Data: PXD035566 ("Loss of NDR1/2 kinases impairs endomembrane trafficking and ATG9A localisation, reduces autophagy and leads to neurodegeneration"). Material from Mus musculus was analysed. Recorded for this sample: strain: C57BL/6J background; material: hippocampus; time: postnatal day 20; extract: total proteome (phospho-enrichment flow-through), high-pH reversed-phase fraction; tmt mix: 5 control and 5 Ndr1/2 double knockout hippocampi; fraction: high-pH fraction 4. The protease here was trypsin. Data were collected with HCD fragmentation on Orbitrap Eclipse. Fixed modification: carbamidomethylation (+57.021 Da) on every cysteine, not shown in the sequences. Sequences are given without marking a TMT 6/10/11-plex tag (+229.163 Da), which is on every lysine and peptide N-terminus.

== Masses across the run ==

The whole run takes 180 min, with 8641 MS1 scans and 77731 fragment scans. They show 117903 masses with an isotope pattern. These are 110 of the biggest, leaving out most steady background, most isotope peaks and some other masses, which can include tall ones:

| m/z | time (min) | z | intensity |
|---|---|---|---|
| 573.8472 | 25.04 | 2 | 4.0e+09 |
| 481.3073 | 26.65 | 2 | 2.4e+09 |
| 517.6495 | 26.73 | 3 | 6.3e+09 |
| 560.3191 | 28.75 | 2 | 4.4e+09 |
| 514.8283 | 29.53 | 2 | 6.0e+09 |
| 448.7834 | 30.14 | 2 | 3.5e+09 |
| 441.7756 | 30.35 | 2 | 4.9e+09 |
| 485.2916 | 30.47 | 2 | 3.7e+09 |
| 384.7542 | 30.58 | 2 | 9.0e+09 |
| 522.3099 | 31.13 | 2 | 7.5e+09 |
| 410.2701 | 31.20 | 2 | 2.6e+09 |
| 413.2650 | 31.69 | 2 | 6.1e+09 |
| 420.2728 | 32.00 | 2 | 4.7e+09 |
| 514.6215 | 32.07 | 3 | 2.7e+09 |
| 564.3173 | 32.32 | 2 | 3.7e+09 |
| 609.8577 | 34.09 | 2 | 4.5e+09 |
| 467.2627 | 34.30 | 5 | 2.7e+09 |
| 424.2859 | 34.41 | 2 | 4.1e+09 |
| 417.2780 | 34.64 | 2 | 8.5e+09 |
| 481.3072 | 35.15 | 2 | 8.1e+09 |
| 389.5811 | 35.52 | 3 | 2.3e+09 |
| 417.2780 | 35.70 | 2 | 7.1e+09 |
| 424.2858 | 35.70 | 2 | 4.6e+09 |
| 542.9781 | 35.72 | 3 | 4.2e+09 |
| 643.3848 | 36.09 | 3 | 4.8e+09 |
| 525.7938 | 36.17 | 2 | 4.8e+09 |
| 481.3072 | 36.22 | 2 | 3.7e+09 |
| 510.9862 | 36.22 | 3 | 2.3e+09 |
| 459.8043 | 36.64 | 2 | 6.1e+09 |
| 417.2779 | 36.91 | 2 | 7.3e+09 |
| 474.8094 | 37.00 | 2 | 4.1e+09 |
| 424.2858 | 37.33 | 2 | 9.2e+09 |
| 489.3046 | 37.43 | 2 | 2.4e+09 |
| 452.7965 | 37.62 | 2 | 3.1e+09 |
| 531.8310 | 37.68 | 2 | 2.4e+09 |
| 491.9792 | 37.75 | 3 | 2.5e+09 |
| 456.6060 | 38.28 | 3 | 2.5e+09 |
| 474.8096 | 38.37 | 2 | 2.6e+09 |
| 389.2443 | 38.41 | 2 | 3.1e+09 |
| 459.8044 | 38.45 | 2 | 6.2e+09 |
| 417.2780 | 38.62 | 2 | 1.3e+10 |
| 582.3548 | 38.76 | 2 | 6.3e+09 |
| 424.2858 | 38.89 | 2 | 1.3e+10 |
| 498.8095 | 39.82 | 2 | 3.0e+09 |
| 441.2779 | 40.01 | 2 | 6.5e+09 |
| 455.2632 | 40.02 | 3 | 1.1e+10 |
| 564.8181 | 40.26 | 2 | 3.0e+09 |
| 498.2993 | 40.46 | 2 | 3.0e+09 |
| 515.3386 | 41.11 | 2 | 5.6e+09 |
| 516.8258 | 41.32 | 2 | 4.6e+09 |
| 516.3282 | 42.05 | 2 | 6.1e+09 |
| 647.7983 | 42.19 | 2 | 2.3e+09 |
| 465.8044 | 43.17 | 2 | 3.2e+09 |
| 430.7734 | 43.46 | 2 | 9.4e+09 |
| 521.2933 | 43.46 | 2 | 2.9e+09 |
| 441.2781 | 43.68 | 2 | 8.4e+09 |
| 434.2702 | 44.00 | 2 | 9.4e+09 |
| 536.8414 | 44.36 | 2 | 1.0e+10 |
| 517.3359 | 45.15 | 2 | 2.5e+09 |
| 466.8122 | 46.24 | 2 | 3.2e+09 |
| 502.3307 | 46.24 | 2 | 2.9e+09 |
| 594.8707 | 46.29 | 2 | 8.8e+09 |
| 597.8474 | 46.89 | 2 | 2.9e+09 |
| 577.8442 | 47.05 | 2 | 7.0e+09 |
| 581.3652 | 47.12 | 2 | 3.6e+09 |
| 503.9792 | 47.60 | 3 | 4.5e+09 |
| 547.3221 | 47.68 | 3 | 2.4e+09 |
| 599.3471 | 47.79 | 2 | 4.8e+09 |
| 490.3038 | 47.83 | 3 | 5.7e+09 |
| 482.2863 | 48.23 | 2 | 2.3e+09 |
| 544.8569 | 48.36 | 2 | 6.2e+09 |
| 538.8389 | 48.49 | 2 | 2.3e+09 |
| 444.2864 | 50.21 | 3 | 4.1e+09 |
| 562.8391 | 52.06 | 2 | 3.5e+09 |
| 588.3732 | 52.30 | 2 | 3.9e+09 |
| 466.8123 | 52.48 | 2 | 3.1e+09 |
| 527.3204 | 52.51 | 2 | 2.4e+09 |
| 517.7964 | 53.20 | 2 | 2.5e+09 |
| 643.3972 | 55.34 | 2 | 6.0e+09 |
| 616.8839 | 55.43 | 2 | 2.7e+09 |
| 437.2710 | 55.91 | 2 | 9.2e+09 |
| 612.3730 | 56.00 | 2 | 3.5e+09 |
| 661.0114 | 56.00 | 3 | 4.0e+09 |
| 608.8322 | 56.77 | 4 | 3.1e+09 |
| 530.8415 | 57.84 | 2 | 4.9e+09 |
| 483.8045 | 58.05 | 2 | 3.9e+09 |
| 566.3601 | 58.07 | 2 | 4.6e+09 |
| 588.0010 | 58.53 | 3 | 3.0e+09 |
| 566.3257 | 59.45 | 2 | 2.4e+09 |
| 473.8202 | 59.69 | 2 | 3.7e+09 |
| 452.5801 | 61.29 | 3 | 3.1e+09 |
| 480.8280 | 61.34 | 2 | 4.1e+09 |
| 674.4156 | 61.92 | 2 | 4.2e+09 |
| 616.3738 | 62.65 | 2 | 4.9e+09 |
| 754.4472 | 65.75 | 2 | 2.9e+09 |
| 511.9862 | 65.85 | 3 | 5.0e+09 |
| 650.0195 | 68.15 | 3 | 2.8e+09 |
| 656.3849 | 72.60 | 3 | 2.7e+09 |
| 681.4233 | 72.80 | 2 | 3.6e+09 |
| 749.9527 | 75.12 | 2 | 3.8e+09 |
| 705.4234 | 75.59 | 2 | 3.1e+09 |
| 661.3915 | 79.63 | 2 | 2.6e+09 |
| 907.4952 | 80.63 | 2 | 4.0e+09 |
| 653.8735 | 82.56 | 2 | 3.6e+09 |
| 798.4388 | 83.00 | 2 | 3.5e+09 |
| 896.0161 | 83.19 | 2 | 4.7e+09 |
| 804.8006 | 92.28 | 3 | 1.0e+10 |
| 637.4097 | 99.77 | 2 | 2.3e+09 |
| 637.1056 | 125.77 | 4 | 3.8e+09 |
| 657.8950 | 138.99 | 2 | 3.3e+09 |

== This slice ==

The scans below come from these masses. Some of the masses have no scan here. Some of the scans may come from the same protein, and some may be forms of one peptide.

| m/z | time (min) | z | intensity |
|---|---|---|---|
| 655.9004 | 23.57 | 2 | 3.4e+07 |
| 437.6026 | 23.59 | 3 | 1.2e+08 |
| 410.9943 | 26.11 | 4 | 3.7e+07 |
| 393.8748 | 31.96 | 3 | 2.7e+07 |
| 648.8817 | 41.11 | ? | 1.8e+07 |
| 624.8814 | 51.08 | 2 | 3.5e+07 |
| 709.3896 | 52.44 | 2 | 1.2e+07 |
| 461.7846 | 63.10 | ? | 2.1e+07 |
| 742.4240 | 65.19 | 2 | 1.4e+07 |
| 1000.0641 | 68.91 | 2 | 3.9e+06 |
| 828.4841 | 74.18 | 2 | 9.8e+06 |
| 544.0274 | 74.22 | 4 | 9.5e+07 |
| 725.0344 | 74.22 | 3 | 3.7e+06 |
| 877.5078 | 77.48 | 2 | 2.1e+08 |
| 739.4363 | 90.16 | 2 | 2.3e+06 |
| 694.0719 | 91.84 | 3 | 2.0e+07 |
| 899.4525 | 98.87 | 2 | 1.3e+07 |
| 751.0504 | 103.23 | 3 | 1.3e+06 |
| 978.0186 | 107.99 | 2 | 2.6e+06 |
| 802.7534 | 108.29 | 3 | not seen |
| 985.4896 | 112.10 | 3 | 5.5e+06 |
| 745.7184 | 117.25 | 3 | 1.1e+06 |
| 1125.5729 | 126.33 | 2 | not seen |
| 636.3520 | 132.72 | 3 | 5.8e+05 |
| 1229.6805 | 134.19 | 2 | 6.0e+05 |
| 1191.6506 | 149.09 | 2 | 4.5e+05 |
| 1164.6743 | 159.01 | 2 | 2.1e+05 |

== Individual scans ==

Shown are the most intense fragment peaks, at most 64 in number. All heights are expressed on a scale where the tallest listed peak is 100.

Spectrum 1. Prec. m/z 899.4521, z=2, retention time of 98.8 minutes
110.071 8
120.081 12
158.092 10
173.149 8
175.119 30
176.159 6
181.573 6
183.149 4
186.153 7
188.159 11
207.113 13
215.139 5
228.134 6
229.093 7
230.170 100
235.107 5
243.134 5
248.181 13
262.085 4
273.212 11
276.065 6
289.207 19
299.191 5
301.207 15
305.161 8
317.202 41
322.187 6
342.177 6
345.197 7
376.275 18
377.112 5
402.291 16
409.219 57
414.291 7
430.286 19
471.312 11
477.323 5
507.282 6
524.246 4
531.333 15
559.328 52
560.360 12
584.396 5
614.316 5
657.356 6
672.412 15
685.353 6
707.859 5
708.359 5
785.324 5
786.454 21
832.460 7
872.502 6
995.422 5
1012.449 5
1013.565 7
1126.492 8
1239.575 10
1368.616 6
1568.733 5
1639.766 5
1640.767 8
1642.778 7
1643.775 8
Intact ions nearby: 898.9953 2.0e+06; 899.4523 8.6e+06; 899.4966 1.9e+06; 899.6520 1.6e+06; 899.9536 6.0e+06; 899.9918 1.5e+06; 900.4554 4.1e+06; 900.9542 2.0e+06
Assignments: y1 (175.119), y2 (322.187), y3 (409.219), y4 (524.246), y6 (785.324), y8 (1012.449), y9 (1126.492), y10 (1239.575), y11 (1368.616), b1 (317.202), b2 (430.286), b3 (559.328), b4 (672.412), b5 (786.454), y1-17 (158.092), y2-17 (305.161), y8-17 (995.422), a1 (289.207), a2 (402.291), a3 (531.333), int SF-28 (207.113), int IT (215.139), int IN (228.134), int NN (229.093), int SF (235.107), int IE (243.134), int TC (262.085), int CD (276.065), int INN (342.177), int TCD (377.112), imm(F) (120.081), intact tag (230.170)
Shortlist:
- SIEINNITCDSFR, confident

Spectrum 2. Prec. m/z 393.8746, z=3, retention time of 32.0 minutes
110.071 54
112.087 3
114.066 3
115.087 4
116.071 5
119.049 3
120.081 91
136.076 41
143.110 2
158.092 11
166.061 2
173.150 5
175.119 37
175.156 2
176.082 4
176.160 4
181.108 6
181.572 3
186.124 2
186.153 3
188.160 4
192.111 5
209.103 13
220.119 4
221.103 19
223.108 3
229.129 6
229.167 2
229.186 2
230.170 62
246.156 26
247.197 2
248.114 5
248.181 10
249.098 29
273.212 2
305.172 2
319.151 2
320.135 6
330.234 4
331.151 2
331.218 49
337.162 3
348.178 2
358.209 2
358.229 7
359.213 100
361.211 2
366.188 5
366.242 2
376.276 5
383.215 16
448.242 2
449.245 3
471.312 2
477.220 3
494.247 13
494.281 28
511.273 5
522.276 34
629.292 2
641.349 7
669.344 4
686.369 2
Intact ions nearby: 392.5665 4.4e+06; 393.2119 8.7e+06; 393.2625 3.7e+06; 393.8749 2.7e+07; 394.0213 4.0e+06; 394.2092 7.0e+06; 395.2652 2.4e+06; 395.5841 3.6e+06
Assignments: y1 (175.119), y2 (246.156), y3 (383.215), y3^2 (192.111), y4 (511.273), y5^3 (220.119), b1 (359.213), b2 (522.276), b3 (669.344), y1-17 (158.092), y2-17 (229.129), y3-17 (366.188), y4-17 (494.247), a1 (331.218), a2 (494.281), a3 (641.349), int HA-28 (181.108), int HA (209.103), int QHA (337.162), imm(H) (110.071), imm(R-17) (112.087), imm(F) (120.081), imm(Y) (136.076), intact tag (230.170)
Shortlist:
- EYFQHAR, confident

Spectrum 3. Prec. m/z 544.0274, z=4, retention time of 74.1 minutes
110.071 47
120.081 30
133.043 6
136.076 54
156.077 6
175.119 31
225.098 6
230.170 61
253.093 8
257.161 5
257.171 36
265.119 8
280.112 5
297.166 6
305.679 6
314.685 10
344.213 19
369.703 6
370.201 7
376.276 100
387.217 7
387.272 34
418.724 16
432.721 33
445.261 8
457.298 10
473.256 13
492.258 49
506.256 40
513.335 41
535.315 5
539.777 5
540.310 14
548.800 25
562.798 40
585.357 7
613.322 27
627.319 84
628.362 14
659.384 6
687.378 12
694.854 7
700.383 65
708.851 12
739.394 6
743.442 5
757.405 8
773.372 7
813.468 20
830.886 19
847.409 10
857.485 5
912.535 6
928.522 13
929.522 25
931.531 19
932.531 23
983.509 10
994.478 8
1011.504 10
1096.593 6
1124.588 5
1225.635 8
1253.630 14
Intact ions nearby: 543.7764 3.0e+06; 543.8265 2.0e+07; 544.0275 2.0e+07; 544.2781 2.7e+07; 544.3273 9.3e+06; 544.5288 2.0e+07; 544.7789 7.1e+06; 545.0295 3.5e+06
Assignments: y1 (376.276), y2 (513.335), y2^2 (257.171), y3 (628.362), y3^2 (314.685), y4 (757.405), b1 (344.213), b5^2 (432.721), b6 (1011.504), b6^2 (506.256), b7 (1124.588), b7^2 (562.798), b8 (1253.630), b8^2 (627.319), b9^2 (708.851), b10^2 (773.372), b11^2 (830.886), y3-18^2 (305.679), y4-18 (739.394), y4-18^2 (370.201), b3-17 (540.310), b4-17 (687.378), b5-17 (847.409), b6-17 (994.478), a6 (983.509), a7 (1096.593), a8 (1225.635), precursor-17^4 (539.777), int DH-28 (225.098), int DH (253.093), imm(H) (110.071), imm(F) (120.081), imm(C(cam)) (133.043), imm(Y) (136.076), intact tag (230.170)
Shortlist:
- NRGFCFLEYEDHK, confident
Likely co-fragmented peptide: NLQDLVR (2+), giving y1 (175.119), y3 (387.272), b2 (457.298), b3 (585.357), b4 (700.383), y6 (743.442), b5 (813.468), b6 (912.535)

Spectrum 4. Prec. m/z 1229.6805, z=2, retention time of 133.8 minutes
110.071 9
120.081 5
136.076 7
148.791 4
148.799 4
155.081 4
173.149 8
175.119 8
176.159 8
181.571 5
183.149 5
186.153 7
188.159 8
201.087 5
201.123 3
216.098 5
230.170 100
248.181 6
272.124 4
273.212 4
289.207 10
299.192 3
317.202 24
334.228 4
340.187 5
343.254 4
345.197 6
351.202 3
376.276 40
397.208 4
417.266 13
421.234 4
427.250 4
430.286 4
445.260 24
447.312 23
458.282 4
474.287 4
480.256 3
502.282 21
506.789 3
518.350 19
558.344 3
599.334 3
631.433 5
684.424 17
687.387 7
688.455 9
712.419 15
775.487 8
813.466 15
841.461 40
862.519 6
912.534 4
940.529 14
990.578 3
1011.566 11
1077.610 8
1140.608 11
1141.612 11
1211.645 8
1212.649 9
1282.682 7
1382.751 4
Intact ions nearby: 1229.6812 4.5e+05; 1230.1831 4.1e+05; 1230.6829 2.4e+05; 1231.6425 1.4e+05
Assignments: y1 (376.276), y2 (447.312), y3 (518.350), y4 (631.433), y5 (688.455), y6 (775.487), y7 (862.519), y8 (990.578), y9 (1077.610), b1 (317.202), b2 (445.260), b3 (502.282), b4 (599.334), b5 (712.419), b6 (841.461), b7 (940.529), b8 (1011.566), b9 (1140.608), b10 (1211.645), b11 (1282.682), y2-17 (430.286), b2-18 (427.250), a1 (289.207), a2 (417.266), a3 (474.287), a5 (684.424), a6 (813.466), a7 (912.534), int GP (155.081), int AE (201.087), int SQ (216.098), int AEA (272.124), int PLE (340.187), int GPLE (397.208), intact tag (230.170), b9 13C (1141.612), b10 13C (1212.649)
Shortlist:
- SQGPLEVAEAAVSQSSGLAAK, confident

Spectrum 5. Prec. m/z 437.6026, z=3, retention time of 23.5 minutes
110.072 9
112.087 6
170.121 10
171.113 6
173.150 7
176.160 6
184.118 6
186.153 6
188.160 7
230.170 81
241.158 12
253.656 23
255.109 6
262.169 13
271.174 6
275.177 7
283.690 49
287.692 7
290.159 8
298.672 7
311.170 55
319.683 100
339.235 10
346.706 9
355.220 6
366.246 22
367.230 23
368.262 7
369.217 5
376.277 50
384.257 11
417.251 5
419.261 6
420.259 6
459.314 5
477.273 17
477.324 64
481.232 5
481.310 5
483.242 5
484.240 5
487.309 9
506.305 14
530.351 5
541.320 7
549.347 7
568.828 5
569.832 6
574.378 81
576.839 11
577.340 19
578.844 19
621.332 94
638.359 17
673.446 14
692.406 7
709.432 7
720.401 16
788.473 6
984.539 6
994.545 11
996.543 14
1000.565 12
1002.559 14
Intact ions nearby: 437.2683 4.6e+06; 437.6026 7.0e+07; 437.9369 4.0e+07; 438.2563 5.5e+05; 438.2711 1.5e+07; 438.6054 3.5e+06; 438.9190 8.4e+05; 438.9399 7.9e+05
Assignments: y1 (376.277), y2 (477.324), y3 (574.378), y3^2 (287.692), y4 (673.446), y5 (788.473), b1 (367.230), b1^2 (184.118), b2^2 (262.169), b3 (638.359), b3^2 (319.683), b4^2 (369.217), y2-18 (459.314), b2-17 (506.305), b2-17^2 (253.656), b3-17 (621.332), b3-17^2 (311.170), b4-17 (720.401), a1 (339.235), imm(H) (110.072), imm(R-17) (112.087), intact tag (230.170)
Shortlist:
- HRDVPTK, confident

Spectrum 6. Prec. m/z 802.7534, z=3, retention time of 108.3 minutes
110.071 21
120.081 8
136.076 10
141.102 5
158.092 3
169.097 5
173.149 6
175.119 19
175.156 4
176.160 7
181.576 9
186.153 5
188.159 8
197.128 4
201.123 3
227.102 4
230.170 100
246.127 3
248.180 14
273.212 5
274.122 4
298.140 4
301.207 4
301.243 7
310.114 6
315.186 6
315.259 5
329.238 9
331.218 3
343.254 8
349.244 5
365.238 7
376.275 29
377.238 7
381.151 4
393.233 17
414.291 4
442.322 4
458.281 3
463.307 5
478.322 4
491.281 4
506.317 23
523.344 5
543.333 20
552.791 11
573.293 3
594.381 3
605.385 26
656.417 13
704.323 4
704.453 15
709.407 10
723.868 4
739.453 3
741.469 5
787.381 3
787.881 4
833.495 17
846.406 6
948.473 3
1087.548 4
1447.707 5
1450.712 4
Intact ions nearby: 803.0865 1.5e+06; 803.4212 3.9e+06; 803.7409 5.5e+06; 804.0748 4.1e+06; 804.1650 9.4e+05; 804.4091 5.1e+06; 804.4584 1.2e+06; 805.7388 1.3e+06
Assignments: y1 (175.119), y2 (331.218), y3^2 (246.127), y9^2 (552.791), y14^2 (787.381), b1 (393.233), b2 (506.317), b3 (605.385), b4 (704.453), b5 (833.495), y1-17 (158.092), y4-17 (573.293), y6-17 (846.406), y9-17 (1087.548), a1 (365.238), a2 (478.322), int EPA (298.140), imm(Y) (136.076), intact tag (230.170), y14^2 13C (787.881)
Shortlist:
- YLVVEPAEGDGALCLVCRR, confident

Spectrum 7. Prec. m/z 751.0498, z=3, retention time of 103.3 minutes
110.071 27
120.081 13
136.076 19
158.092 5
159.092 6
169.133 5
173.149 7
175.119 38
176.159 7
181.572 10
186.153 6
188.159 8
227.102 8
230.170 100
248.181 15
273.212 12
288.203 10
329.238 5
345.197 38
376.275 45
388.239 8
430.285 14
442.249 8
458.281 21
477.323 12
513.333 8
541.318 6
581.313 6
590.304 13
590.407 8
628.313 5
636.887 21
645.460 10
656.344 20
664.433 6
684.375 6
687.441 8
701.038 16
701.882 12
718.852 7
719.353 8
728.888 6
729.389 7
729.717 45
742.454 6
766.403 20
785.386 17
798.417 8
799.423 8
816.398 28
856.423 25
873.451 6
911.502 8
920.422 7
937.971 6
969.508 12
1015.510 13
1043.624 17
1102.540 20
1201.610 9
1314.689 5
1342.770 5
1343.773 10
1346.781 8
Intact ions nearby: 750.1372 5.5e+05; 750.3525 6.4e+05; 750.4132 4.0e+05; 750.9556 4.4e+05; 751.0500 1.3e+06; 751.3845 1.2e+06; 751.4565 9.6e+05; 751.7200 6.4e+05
Assignments: y1 (175.119), y4 (590.304), y5 (719.353), y6 (816.398), y11^2 (701.882), y12^2 (766.403), y14^2 (873.451), y15^2 (937.971), b6 (920.422), y1-17 (158.092), y8-17 (1102.540), y9-17 (1201.610), y10-17 (1314.689), b2-64 (442.249), b3-64 (541.318), b4-64 (656.344), b5-64 (785.386), b6-64 (856.423), b7-64 (969.508), precursor-64^3 (729.717), imm(F) (120.081), imm(W) (159.092), intact tag (230.170)
Shortlist:
- M(ox)EVDEALVFRPEWTQR, confident
Likely co-fragmented peptide: DLPENLLTK (2+), giving y1 (376.275), b2 (458.281), y2 (477.323), y3 (590.407), b4 (684.375), b5 (798.417), b6 (911.502), y7 (1043.624)

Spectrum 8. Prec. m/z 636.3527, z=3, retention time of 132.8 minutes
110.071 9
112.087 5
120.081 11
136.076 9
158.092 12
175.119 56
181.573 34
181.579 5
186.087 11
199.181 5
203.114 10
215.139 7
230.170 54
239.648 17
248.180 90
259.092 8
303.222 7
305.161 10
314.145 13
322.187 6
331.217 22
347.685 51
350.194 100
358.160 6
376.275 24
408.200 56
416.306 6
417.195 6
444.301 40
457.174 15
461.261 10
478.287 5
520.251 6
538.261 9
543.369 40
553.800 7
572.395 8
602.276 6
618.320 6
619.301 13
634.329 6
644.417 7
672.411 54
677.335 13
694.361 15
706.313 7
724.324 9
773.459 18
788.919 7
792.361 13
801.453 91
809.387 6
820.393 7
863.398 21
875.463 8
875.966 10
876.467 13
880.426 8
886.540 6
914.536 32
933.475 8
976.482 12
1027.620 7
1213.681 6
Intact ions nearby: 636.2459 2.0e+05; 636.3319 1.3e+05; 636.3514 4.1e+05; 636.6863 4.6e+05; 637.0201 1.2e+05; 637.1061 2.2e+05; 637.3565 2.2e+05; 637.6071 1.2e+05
Assignments: y1 (175.119), y3 (478.287), y3^2 (239.648), y5 (694.361), y5^2 (347.685), y6 (809.387), y7 (880.426), y9^2 (553.800), y10^2 (618.320), y13^2 (788.919), b1 (331.217), b2 (444.301), b3 (543.369), b4 (672.411), b5 (801.453), b6 (914.536), b7 (1027.620), b9 (1213.681), y1-17 (158.092), y3-17 (461.261), y5-17 (677.335), y6-17 (792.361), y7-17 (863.398), y8-17 (976.482), a1 (303.222), a2 (416.306), a4 (644.417), a5 (773.459), a6 (886.540), int EE (259.092), int VEE (358.160), int SEFR (520.251), imm(R-17) (112.087), imm(F) (120.081), intact tag (230.170)
Shortlist:
- TIVEELLADSEFRR, probable
- TIVEELLADSERFR, unlikely
The peaks leave doubt about the order of one residue pair.

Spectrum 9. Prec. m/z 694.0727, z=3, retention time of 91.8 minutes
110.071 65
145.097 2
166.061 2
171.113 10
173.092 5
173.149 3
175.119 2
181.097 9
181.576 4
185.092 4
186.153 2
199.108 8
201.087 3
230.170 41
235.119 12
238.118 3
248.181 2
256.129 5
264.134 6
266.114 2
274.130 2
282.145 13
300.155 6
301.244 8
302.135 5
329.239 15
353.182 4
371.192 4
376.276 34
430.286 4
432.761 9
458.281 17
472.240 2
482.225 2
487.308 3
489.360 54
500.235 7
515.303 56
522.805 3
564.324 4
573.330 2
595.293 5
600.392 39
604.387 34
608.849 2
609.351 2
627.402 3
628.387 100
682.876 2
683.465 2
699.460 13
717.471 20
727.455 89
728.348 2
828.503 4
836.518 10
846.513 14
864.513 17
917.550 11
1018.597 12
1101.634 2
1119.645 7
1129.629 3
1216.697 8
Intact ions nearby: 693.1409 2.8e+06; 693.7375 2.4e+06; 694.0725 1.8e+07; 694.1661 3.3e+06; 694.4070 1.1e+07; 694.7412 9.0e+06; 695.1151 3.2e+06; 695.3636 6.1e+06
Assignments: y1 (376.276), y2 (489.360), y3 (604.387), y4 (717.471), y5 (846.513), y6 (917.550), y7 (1018.597), y8 (1119.645), y9 (1216.697), y9^2 (608.849), b1 (329.239), b2 (458.281), b3 (515.303), b4 (628.387), b5 (727.455), b6 (864.513), b6^2 (432.761), y4-18 (699.460), y5-18 (828.503), y8-18 (1101.634), b8-18^2 (522.805), b9-18^2 (573.330), a1 (301.244), a2 (430.286), a3 (487.308), a4 (600.392), a6 (836.518), int TA-28 (145.097), int GI (171.113), int TA (173.092), int PT-18 (181.097), int PT (199.108), int AE (201.087), int HP (235.119), int EGI-18 (282.145), int EGI (300.155), int TAE (302.135), int PTTA (371.192), int PTTAE (500.235), imm(H) (110.071), intact tag (230.170), y9^2 13C (609.351)
Shortlist:
- VEGIVHPTTAEIDLK, confident

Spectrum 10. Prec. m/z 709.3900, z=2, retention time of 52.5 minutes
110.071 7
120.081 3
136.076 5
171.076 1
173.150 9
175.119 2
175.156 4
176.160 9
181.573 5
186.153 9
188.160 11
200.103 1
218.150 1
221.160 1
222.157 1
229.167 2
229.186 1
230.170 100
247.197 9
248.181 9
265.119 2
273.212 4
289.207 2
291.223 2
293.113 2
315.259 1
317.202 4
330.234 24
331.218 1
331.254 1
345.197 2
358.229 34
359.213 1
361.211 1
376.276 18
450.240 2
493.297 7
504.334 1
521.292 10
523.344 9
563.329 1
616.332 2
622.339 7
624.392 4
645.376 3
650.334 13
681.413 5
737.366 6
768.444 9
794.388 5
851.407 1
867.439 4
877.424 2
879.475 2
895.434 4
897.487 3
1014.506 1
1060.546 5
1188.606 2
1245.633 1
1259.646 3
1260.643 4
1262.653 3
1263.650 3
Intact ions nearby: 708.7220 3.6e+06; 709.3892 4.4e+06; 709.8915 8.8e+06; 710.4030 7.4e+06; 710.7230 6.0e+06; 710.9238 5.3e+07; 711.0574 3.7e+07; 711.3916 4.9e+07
Assignments: y1 (376.276), y2 (523.344), y3 (624.392), y4 (681.413), y5 (768.444), y6 (897.487), y7 (1060.546), b1 (358.229), b2 (521.292), b3 (650.334), b4 (737.366), b5 (794.388), b6 (895.434), y6-18 (879.475), b6-18 (877.424), a1 (330.234), a2 (493.297), a3 (622.339), a6 (867.439), int YE-28 (265.119), int YE (293.113), imm(F) (120.081), imm(Y) (136.076), intact tag (230.170)
Shortlist:
- QYESGTFK, confident

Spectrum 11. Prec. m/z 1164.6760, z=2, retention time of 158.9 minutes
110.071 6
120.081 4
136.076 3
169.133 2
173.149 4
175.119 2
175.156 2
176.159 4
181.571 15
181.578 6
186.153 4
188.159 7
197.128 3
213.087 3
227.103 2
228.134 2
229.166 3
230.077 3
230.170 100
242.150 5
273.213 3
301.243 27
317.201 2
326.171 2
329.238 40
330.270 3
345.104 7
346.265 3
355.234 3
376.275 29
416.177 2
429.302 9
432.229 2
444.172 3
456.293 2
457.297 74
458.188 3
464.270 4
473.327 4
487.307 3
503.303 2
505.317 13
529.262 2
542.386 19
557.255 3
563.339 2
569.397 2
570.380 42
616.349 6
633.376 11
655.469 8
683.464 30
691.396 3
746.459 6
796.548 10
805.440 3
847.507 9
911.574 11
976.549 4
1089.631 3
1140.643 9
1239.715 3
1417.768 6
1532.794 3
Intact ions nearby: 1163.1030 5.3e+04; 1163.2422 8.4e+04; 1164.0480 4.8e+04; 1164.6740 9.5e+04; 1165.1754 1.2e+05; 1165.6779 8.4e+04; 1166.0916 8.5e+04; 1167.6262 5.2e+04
Assignments: y1 (376.275), y2 (505.317), y3 (633.376), y4 (746.459), y5 (847.507), y6 (976.549), y7 (1089.631), y11 (1417.768), y12 (1532.794), b1 (329.238), b2 (457.297), b3 (570.380), b4 (683.464), b5 (796.548), b6 (911.574), b9 (1140.643), b10 (1239.715), y2-18 (487.307), y3-17 (616.349), a1 (301.243), a2 (429.302), a3 (542.386), a4 (655.469), int N(deam)GG (230.077), int QL (242.150), int N(deam)GGD (345.104), int QLL (355.234), intact tag (230.170)
Shortlist:
- VQLLLN(deam)GGDVLETLQEK, confident

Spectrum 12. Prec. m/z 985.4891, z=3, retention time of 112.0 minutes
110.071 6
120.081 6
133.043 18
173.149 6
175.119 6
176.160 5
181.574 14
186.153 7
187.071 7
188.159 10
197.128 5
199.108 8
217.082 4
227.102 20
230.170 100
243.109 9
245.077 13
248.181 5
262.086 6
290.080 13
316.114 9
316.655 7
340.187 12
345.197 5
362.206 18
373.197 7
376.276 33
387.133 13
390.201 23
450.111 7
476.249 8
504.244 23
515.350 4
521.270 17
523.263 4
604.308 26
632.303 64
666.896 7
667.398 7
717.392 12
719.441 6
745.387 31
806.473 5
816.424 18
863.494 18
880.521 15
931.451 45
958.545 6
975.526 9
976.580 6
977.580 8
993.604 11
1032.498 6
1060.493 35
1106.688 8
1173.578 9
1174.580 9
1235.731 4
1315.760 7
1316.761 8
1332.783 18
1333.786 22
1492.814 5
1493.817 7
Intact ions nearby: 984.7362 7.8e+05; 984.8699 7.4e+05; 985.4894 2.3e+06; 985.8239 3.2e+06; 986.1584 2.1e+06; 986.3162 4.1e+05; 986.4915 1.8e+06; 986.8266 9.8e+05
Assignments: y1 (376.276), y6 (880.521), y7 (993.604), y8 (1106.688), y9 (1235.731), y10 (1332.783), y10^2 (666.896), y11 (1492.814), b1 (390.201), b2 (504.244), b3 (632.303), b4 (745.387), b5 (816.424), b6 (931.451), b7 (1060.493), b8 (1173.578), y2-17 (515.350), y4-17 (719.441), y5-17 (806.473), y6-17 (863.494), y7-17 (976.580), y10-17 (1315.760), a1 (362.206), a2 (476.249), a3 (604.308), a4 (717.392), a7 (1032.498), int AD (187.071), int PE-28 (199.108), int DE-28 (217.082), int PE (227.102), int NQ (243.109), int DE (245.077), int CE-28 (262.086), int CE (290.080), int ADE (316.114), int PEL (340.187), int ECP (387.133), int CEC (450.111), imm(F) (120.081), imm(C(cam)) (133.043), intact tag (230.170), y10^2 13C (667.398), y7-17 13C (977.580), b8 13C (1174.580), y10-17 13C (1316.761), y10 13C (1333.786), y11 13C (1493.817)
Shortlist:
- CNQIADELCECPELLGSGFRK, confident

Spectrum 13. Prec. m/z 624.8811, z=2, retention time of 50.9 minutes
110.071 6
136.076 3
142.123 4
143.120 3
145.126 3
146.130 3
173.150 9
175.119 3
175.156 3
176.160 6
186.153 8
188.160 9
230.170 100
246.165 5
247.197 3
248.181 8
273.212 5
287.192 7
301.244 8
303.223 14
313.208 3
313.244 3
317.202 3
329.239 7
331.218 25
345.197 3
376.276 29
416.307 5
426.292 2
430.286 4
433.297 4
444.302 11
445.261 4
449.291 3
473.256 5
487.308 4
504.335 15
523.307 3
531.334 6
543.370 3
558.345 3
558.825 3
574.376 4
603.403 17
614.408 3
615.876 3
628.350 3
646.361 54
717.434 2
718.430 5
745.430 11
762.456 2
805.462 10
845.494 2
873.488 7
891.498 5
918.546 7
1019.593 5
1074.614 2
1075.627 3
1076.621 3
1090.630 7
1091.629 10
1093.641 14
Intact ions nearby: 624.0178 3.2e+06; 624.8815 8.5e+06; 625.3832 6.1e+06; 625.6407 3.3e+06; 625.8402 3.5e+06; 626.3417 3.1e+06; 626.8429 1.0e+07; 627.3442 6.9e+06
Assignments: y1 (376.276), y2 (504.335), y3 (603.403), y4 (718.430), y5 (805.462), y6 (918.546), b1 (331.218), b2 (444.302), b3 (531.334), b4 (646.361), b5 (745.430), b6 (873.488), y2-17 (487.308), b2-18 (426.292), b4-18 (628.350), a1 (303.223), a2 (416.307), a5 (717.434), a6 (845.494), precursor-18^2 (615.876), intact tag (230.170)
Shortlist:
- TLSDVQK, confident

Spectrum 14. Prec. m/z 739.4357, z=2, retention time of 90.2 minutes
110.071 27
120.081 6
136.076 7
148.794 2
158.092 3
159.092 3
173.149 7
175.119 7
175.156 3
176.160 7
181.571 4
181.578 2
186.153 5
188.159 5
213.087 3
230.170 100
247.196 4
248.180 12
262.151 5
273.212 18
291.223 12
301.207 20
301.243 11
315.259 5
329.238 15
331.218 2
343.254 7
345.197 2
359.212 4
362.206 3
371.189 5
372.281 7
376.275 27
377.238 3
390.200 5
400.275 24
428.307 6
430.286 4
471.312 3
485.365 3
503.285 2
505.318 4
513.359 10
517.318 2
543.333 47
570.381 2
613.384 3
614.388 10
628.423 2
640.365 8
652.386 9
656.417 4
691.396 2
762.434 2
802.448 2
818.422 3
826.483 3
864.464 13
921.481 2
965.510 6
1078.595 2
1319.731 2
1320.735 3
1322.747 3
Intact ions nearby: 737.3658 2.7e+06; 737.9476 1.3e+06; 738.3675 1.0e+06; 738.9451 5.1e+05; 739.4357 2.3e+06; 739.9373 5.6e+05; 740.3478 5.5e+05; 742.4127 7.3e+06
Assignments: y1 (376.275), y2 (505.318), y3 (652.386), y5 (864.464), y6 (965.510), y7 (1078.595), b1 (301.207), b2 (400.275), b3 (513.359), b6 (826.483), a1 (273.212), a2 (372.281), a3 (485.365), imm(F) (120.081), intact tag (230.170)
Shortlist:
- AVITPDFEK, confident

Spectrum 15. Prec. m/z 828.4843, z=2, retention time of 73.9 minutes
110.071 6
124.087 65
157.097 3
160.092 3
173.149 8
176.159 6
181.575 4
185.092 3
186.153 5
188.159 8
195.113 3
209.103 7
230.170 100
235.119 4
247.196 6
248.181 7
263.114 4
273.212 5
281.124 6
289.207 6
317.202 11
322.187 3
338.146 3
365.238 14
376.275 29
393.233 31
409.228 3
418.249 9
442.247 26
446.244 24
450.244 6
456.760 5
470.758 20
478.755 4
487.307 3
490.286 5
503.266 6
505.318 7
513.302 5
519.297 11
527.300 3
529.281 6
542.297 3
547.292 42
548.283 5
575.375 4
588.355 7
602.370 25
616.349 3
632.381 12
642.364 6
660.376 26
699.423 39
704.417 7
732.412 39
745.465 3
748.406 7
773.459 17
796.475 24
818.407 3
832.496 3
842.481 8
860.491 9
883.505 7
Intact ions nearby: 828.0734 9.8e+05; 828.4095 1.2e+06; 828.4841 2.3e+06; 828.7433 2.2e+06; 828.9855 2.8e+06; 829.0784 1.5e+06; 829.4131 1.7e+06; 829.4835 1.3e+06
Assignments: y1 (376.275), y2 (505.318), y3 (602.370), y4 (699.423), y5 (796.475), y6 (883.505), b1 (317.202), b2 (446.244), b3 (547.292), b4 (660.376), b5 (773.459), b6 (860.491), y2-18 (487.307), y7-17^2 (490.286), b3-18 (529.281), b4-18 (642.364), b6-18 (842.481), a1 (289.207), a2 (418.249), a3 (519.297), a4 (632.381), a5 (745.465), a6 (832.496), intact tag (230.170)
Shortlist:
- SETILSPPPEK, confident

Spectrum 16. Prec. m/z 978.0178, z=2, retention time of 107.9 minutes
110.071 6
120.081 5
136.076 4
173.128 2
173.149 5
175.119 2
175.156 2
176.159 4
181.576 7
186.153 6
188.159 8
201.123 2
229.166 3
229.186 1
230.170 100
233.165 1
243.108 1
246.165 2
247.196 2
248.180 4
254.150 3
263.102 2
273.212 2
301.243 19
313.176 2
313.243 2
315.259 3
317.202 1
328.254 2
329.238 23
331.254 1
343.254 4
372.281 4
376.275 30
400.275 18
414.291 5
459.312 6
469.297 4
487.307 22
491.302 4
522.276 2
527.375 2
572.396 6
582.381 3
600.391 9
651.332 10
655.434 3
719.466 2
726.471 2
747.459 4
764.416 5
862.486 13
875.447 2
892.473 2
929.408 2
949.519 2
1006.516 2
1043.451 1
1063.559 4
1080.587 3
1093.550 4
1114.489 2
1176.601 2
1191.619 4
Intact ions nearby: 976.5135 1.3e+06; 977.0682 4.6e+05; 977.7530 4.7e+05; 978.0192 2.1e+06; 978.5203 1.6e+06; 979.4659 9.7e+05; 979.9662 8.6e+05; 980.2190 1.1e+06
Assignments: y1 (376.275), y2 (491.302), y3 (651.332), y4 (764.416), y5 (892.473), y6 (1006.516), y7 (1093.550), b1 (329.238), b2 (400.275), b3 (487.307), b4 (600.391), b5 (747.459), b6 (862.486), b7 (949.519), b8 (1063.559), b9 (1191.619), y5-17 (875.447), b3-18 (469.297), b4-18 (582.381), a1 (301.243), a2 (372.281), a3 (459.312), a4 (572.396), a5 (719.466), int SL-28 (173.128), int SL (201.123), int NQ (243.108), int FD (263.102), imm(F) (120.081), intact tag (230.170)
Shortlist:
- VASLFDSNQICDK, confident
Likely co-fragmented peptide: LAIQAYGASIVYCDPSDESREK (3+), giving b2 (414.291), b3 (527.375), b4 (655.434), b5 (726.471), y8 (1176.601)

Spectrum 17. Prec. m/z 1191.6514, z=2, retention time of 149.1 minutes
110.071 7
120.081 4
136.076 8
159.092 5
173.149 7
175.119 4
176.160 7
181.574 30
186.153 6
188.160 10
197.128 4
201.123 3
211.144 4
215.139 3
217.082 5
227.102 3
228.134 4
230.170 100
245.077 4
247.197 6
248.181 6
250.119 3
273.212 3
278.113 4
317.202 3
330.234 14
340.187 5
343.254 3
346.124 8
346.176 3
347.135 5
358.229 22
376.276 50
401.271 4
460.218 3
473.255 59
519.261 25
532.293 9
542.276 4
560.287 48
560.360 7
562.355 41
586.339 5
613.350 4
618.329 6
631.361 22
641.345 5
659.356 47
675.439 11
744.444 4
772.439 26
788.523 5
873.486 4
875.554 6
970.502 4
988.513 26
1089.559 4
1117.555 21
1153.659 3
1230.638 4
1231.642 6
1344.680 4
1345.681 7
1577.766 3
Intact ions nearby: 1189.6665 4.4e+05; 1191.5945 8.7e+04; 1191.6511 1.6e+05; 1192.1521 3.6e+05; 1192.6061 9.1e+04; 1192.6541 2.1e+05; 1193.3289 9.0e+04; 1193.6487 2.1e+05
Assignments: y1 (376.276), y2 (562.355), y3 (675.439), y4 (788.523), y5 (875.554), b1 (358.229), b2 (473.255), b3 (560.287), b4 (659.356), b5 (772.439), b6 (873.486), b7 (988.513), b8 (1117.555), b9 (1230.638), b10 (1344.680), b3-18 (542.276), b4-18 (641.345), b7-18 (970.502), a1 (330.234), a3 (532.293), a4 (631.361), a5 (744.444), a8 (1089.559), int IT-18 (197.128), int SL (201.123), int IT (215.139), int TD (217.082), int IN (228.134), int DE (245.077), int NY-28 (250.119), int NY (278.113), int TDE (346.124), imm(Y) (136.076), imm(W) (159.092), intact tag (230.170), b9 13C (1231.642)
Shortlist:
- QDSVITDEINYSLIWK, confident

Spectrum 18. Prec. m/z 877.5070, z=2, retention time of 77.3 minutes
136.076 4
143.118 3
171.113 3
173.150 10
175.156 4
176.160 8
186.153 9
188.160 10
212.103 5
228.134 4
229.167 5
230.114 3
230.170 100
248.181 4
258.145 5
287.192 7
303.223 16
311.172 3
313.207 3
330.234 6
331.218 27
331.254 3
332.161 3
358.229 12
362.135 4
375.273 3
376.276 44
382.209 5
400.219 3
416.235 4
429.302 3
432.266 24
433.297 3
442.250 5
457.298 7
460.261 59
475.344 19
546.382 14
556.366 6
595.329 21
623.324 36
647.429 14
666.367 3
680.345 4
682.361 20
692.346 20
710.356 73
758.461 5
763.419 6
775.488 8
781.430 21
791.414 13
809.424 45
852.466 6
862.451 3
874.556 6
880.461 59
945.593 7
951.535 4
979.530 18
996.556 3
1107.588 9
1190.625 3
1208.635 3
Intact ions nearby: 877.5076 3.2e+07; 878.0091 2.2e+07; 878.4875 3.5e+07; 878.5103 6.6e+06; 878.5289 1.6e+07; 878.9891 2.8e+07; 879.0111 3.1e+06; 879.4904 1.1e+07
Assignments: y1 (376.276), y2 (475.344), y3 (546.382), y4 (647.429), y5 (775.488), y6 (874.556), y7 (945.593), b1 (331.218), b2 (460.261), b3 (623.324), b4 (710.356), b5 (809.424), b6 (880.461), b7 (979.530), b8 (1107.588), b9 (1208.635), y5-17 (758.461), b2-18 (442.250), b4-18 (692.346), b5-18 (791.414), b6-18 (862.451), b9-18 (1190.625), a1 (303.223), a2 (432.266), a3 (595.329), a4 (682.361), a5 (781.430), a6 (852.466), a7 (951.535), int VA-28 (143.118), int VA (171.113), int QT-18 (212.103), int VQ (228.134), int QT (230.114), int SVA (258.145), int AVQT (400.219), imm(Y) (136.076), intact tag (230.170)
Shortlist:
- TEYSVAVQTAVK, confident

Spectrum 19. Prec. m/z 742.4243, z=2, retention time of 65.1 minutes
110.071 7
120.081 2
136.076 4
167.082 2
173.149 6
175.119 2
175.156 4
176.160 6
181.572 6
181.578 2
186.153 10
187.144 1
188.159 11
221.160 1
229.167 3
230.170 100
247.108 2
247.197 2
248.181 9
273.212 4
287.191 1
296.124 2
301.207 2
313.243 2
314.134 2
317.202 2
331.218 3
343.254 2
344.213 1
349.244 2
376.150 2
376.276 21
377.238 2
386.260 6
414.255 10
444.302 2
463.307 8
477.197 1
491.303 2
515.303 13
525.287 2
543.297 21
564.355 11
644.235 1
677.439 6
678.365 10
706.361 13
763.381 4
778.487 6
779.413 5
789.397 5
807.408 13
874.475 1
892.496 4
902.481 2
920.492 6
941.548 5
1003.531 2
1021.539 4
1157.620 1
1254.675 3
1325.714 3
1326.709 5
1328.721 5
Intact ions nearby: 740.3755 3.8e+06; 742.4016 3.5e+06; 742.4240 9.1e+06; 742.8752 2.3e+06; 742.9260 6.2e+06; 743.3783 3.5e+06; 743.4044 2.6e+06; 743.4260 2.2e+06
Assignments: y1 (376.276), y2 (463.307), y3 (564.355), y4 (677.439), y5 (778.487), y6 (941.548), y8 (1157.620), b2 (414.255), b3 (543.297), b4 (706.361), b5 (807.408), b6 (920.492), b7 (1021.539), b3-18 (525.287), b5-18 (789.397), b6-18 (902.481), b7-18 (1003.531), a2 (386.260), a3 (515.303), a4 (678.365), a5 (779.413), a6 (892.496), imm(Y) (136.076), intact tag (230.170)
Shortlist:
- PSEYTLTSK, confident

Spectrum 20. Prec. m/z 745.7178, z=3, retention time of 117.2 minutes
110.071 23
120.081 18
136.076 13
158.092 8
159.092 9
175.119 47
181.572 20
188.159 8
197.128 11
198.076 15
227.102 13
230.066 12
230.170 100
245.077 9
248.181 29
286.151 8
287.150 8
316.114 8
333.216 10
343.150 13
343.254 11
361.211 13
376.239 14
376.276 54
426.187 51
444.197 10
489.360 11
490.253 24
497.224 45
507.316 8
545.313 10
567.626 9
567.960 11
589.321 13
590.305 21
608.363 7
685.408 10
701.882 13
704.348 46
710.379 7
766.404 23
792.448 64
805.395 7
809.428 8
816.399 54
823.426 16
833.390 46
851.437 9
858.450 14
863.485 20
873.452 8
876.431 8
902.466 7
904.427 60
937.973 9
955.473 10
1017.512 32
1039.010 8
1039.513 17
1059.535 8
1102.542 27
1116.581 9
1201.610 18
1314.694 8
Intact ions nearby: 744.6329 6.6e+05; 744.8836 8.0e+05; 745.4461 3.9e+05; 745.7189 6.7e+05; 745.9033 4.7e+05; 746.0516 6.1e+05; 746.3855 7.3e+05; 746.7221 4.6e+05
Against scan 7, the neutral mass is about 16.00 Da lighter. The peaks in common include that scan's y1, y4, y6, y11^2, y12^2, y14^2 and y15^2. Moved by the same mass: that scan's b6 to 904.427.
Assignments: y1 (175.119), y4 (590.305), y6 (816.399), y11^2 (701.882), y12^2 (766.404), y14^2 (873.452), y15^2 (937.973), b1 (361.211), b2 (490.253), b3 (589.321), b4 (704.348), b5 (833.390), b6 (904.427), b7 (1017.512), b8 (1116.581), b10^2 (710.379), b12^2 (823.426), y1-17 (158.092), y2-17 (286.151), y7-17 (955.473), y8-17 (1102.542), y9-17 (1201.610), y10-17 (1314.694), a1 (333.216), a5 (805.395), a6 (876.431), int PE (227.102), int DE (245.077), int DEA (316.114), imm(F) (120.081), imm(W) (159.092), intact tag (230.170)
Shortlist:
- MEVDEALVFRPEWTQR, confident

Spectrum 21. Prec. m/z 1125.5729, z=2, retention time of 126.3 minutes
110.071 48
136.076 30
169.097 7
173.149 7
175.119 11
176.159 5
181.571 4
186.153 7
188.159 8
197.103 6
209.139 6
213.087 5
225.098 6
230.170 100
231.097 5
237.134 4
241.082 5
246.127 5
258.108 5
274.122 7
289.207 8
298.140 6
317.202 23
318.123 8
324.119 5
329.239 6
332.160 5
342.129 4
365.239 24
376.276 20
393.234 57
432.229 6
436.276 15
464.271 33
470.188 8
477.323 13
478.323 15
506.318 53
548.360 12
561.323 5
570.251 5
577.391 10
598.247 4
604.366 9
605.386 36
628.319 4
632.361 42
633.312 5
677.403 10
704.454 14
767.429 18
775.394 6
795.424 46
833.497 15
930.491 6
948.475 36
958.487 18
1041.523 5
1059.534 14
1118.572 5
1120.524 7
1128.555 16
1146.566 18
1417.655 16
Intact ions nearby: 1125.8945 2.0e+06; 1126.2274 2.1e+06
Against scan 6, the neutral mass is about 156.11 Da lighter. The peaks in common include scan 6's b1, b2, b3, b4, b5 and y1.
Assignments: y1 (175.119), y8 (948.475), y10 (1120.524), y13 (1417.655), b1 (393.234), b2 (506.318), b3 (605.386), b4 (704.454), b5 (833.497), y2-17 (318.123), a1 (365.239), a2 (478.323), a3 (577.391), int AEG (258.108), int EPA (298.140), int PAEGD (470.188), imm(Y) (136.076), intact tag (230.170)
Shortlist:
- YLVVEPAEGDGALCLVCR, probable
Likely co-fragmented peptide: SFPAYYTSHVQEEQTEVEETIEATK (3+), giving y1 (376.276), b2 (464.271), y2 (477.323), y3 (548.360), b3 (561.323), b4 (632.361), y4 (677.403), b5 (795.424), b6 (958.487), b7 (1059.534), b8 (1146.566)

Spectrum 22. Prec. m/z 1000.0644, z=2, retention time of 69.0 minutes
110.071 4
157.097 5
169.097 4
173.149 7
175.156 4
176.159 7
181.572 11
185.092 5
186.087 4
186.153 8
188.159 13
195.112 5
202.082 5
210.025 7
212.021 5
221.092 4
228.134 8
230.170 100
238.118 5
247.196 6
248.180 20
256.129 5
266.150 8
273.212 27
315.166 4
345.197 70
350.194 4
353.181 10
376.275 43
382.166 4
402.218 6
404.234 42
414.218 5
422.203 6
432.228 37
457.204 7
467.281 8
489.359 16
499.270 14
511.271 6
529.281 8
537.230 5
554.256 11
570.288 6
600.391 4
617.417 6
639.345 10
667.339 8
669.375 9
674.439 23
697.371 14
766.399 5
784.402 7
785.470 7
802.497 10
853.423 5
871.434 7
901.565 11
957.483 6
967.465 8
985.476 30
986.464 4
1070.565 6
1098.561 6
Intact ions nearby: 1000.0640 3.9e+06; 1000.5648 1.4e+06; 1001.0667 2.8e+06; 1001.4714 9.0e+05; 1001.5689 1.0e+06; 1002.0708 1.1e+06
Assignments: y1 (376.275), y2 (489.359), y3 (617.417), y4 (674.439), y5 (802.497), y6 (901.565), b1 (345.197), b2 (432.228), b3 (529.281), b5 (697.371), b6 (784.402), b7 (871.434), b8 (985.476), b9 (1098.561), y3-17 (600.391), y5-17 (785.470), b2-18 (414.218), b3-18 (511.271), b6-18 (766.399), b7-18 (853.423), b8-18 (967.465), a2 (404.234), a5 (669.375), a8 (957.483), a9 (1070.565), int SP-28 (157.097), int PA (169.097), int SP (185.092), int QG (186.087), int PP (195.112), int SN (202.082), int NI (228.134), int PAS-18 (238.118), int PAS (256.129), int PPA (266.150), int SNI (315.166), int SPPA (353.181), int PASSN (457.204), int PPASSN (554.256), int PASSNI (570.288), intact tag (230.170)
Shortlist:
- DSPPASSNIVQGQIK, likely

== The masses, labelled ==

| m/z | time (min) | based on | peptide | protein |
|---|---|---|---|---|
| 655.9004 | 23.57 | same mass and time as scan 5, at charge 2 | HRDVPTK | Phyhip |
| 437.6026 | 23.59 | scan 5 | HRDVPTK | Phyhip |
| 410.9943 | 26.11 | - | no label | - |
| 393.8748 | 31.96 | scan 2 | EYFQHAR | Phyhip |
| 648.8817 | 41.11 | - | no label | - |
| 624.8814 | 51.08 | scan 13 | TLSDVQK | Slc44a1 |
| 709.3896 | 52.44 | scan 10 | QYESGTFK | Umps |
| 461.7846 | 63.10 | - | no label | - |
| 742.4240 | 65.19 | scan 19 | PSEYTLTSK | Slc44a1 |
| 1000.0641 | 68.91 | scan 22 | DSPPASSNIVQGQIK (uncertain) | - |
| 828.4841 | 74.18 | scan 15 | SETILSPPPEK | Macroh2a2 |
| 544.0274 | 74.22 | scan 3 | NRGFCFLEYEDHK | Syncrip |
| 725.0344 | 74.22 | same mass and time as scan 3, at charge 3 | NRGFCFLEYEDHK | Syncrip |
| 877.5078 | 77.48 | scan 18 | TEYSVAVQTAVK | Phyhip |
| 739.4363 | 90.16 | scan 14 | AVITPDFEK | Dnttip2 |
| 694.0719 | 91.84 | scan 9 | VEGIVHPTTAEIDLK | Macroh2a2 |
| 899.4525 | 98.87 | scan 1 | SIEINNITCDSFR | Phyhip |
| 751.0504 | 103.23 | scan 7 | M(ox)EVDEALVFRPEWTQR | Epm2aip1 |
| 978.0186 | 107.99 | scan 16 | VASLFDSNQICDK | Epm2aip1 |
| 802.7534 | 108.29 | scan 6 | YLVVEPAEGDGALCLVCRR | Epm2aip1 |
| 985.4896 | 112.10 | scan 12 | CNQIADELCECPELLGSGFRK | Gclc |
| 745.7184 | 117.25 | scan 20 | MEVDEALVFRPEWTQR | Epm2aip1 |
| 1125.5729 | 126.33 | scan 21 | YLVVEPAEGDGALCLVCR | Epm2aip1 |
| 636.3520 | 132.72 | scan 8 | TIVEELLADSEFRR | Dnttip2 |
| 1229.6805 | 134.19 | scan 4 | SQGPLEVAEAAVSQSSGLAAK | Macroh2a2 |
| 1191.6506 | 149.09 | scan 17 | QDSVITDEINYSLIWK | Gclc |
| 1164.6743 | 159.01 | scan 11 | VQLLLN(deam)GGDVLETLQEK | Gclc |

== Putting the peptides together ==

- Scans 1, 2, 5 and 18: 4 peptides of Phytanoyl-CoA hydroxylase-interacting protein (Phyhip, Q8K0S0). These scans cover residues 9-21, 54-60, 82-93 and 147-153 of its 330 residues.
- Scans 4, 9 and 15: 3 peptides of Core histone macro-H2A.2 (Macroh2a2, Q8CCK0). These scans cover residues 124-134, 212-226 and 251-271 of its 372 residues.
- Scans 6, 7, 16, 20 and 21: 4 peptides of EPM2A-interacting protein 1 (Epm2aip1, Q8VEH5). These scans cover residues 10-44 and 548-560 of its 606 residues.
- Scans 8 and 14: 2 peptides of Deoxynucleotidyltransferase terminal-interacting protein 2 (Dnttip2, Q8R2M2). These scans cover residues 609-617 and 715-728 of its 758 residues.
- Scans 11, 12 and 17: 3 peptides of Glutamate--cysteine ligase catalytic subunit (Gclc, P97494). These scans cover residues 65-81 and 589-625 of its 637 residues.
- Scans 13 and 19: 2 peptides of Choline transporter-like protein 1 (Slc44a1, Q6X893). These scans cover residues 123-129 and 145-153 of its 653 residues.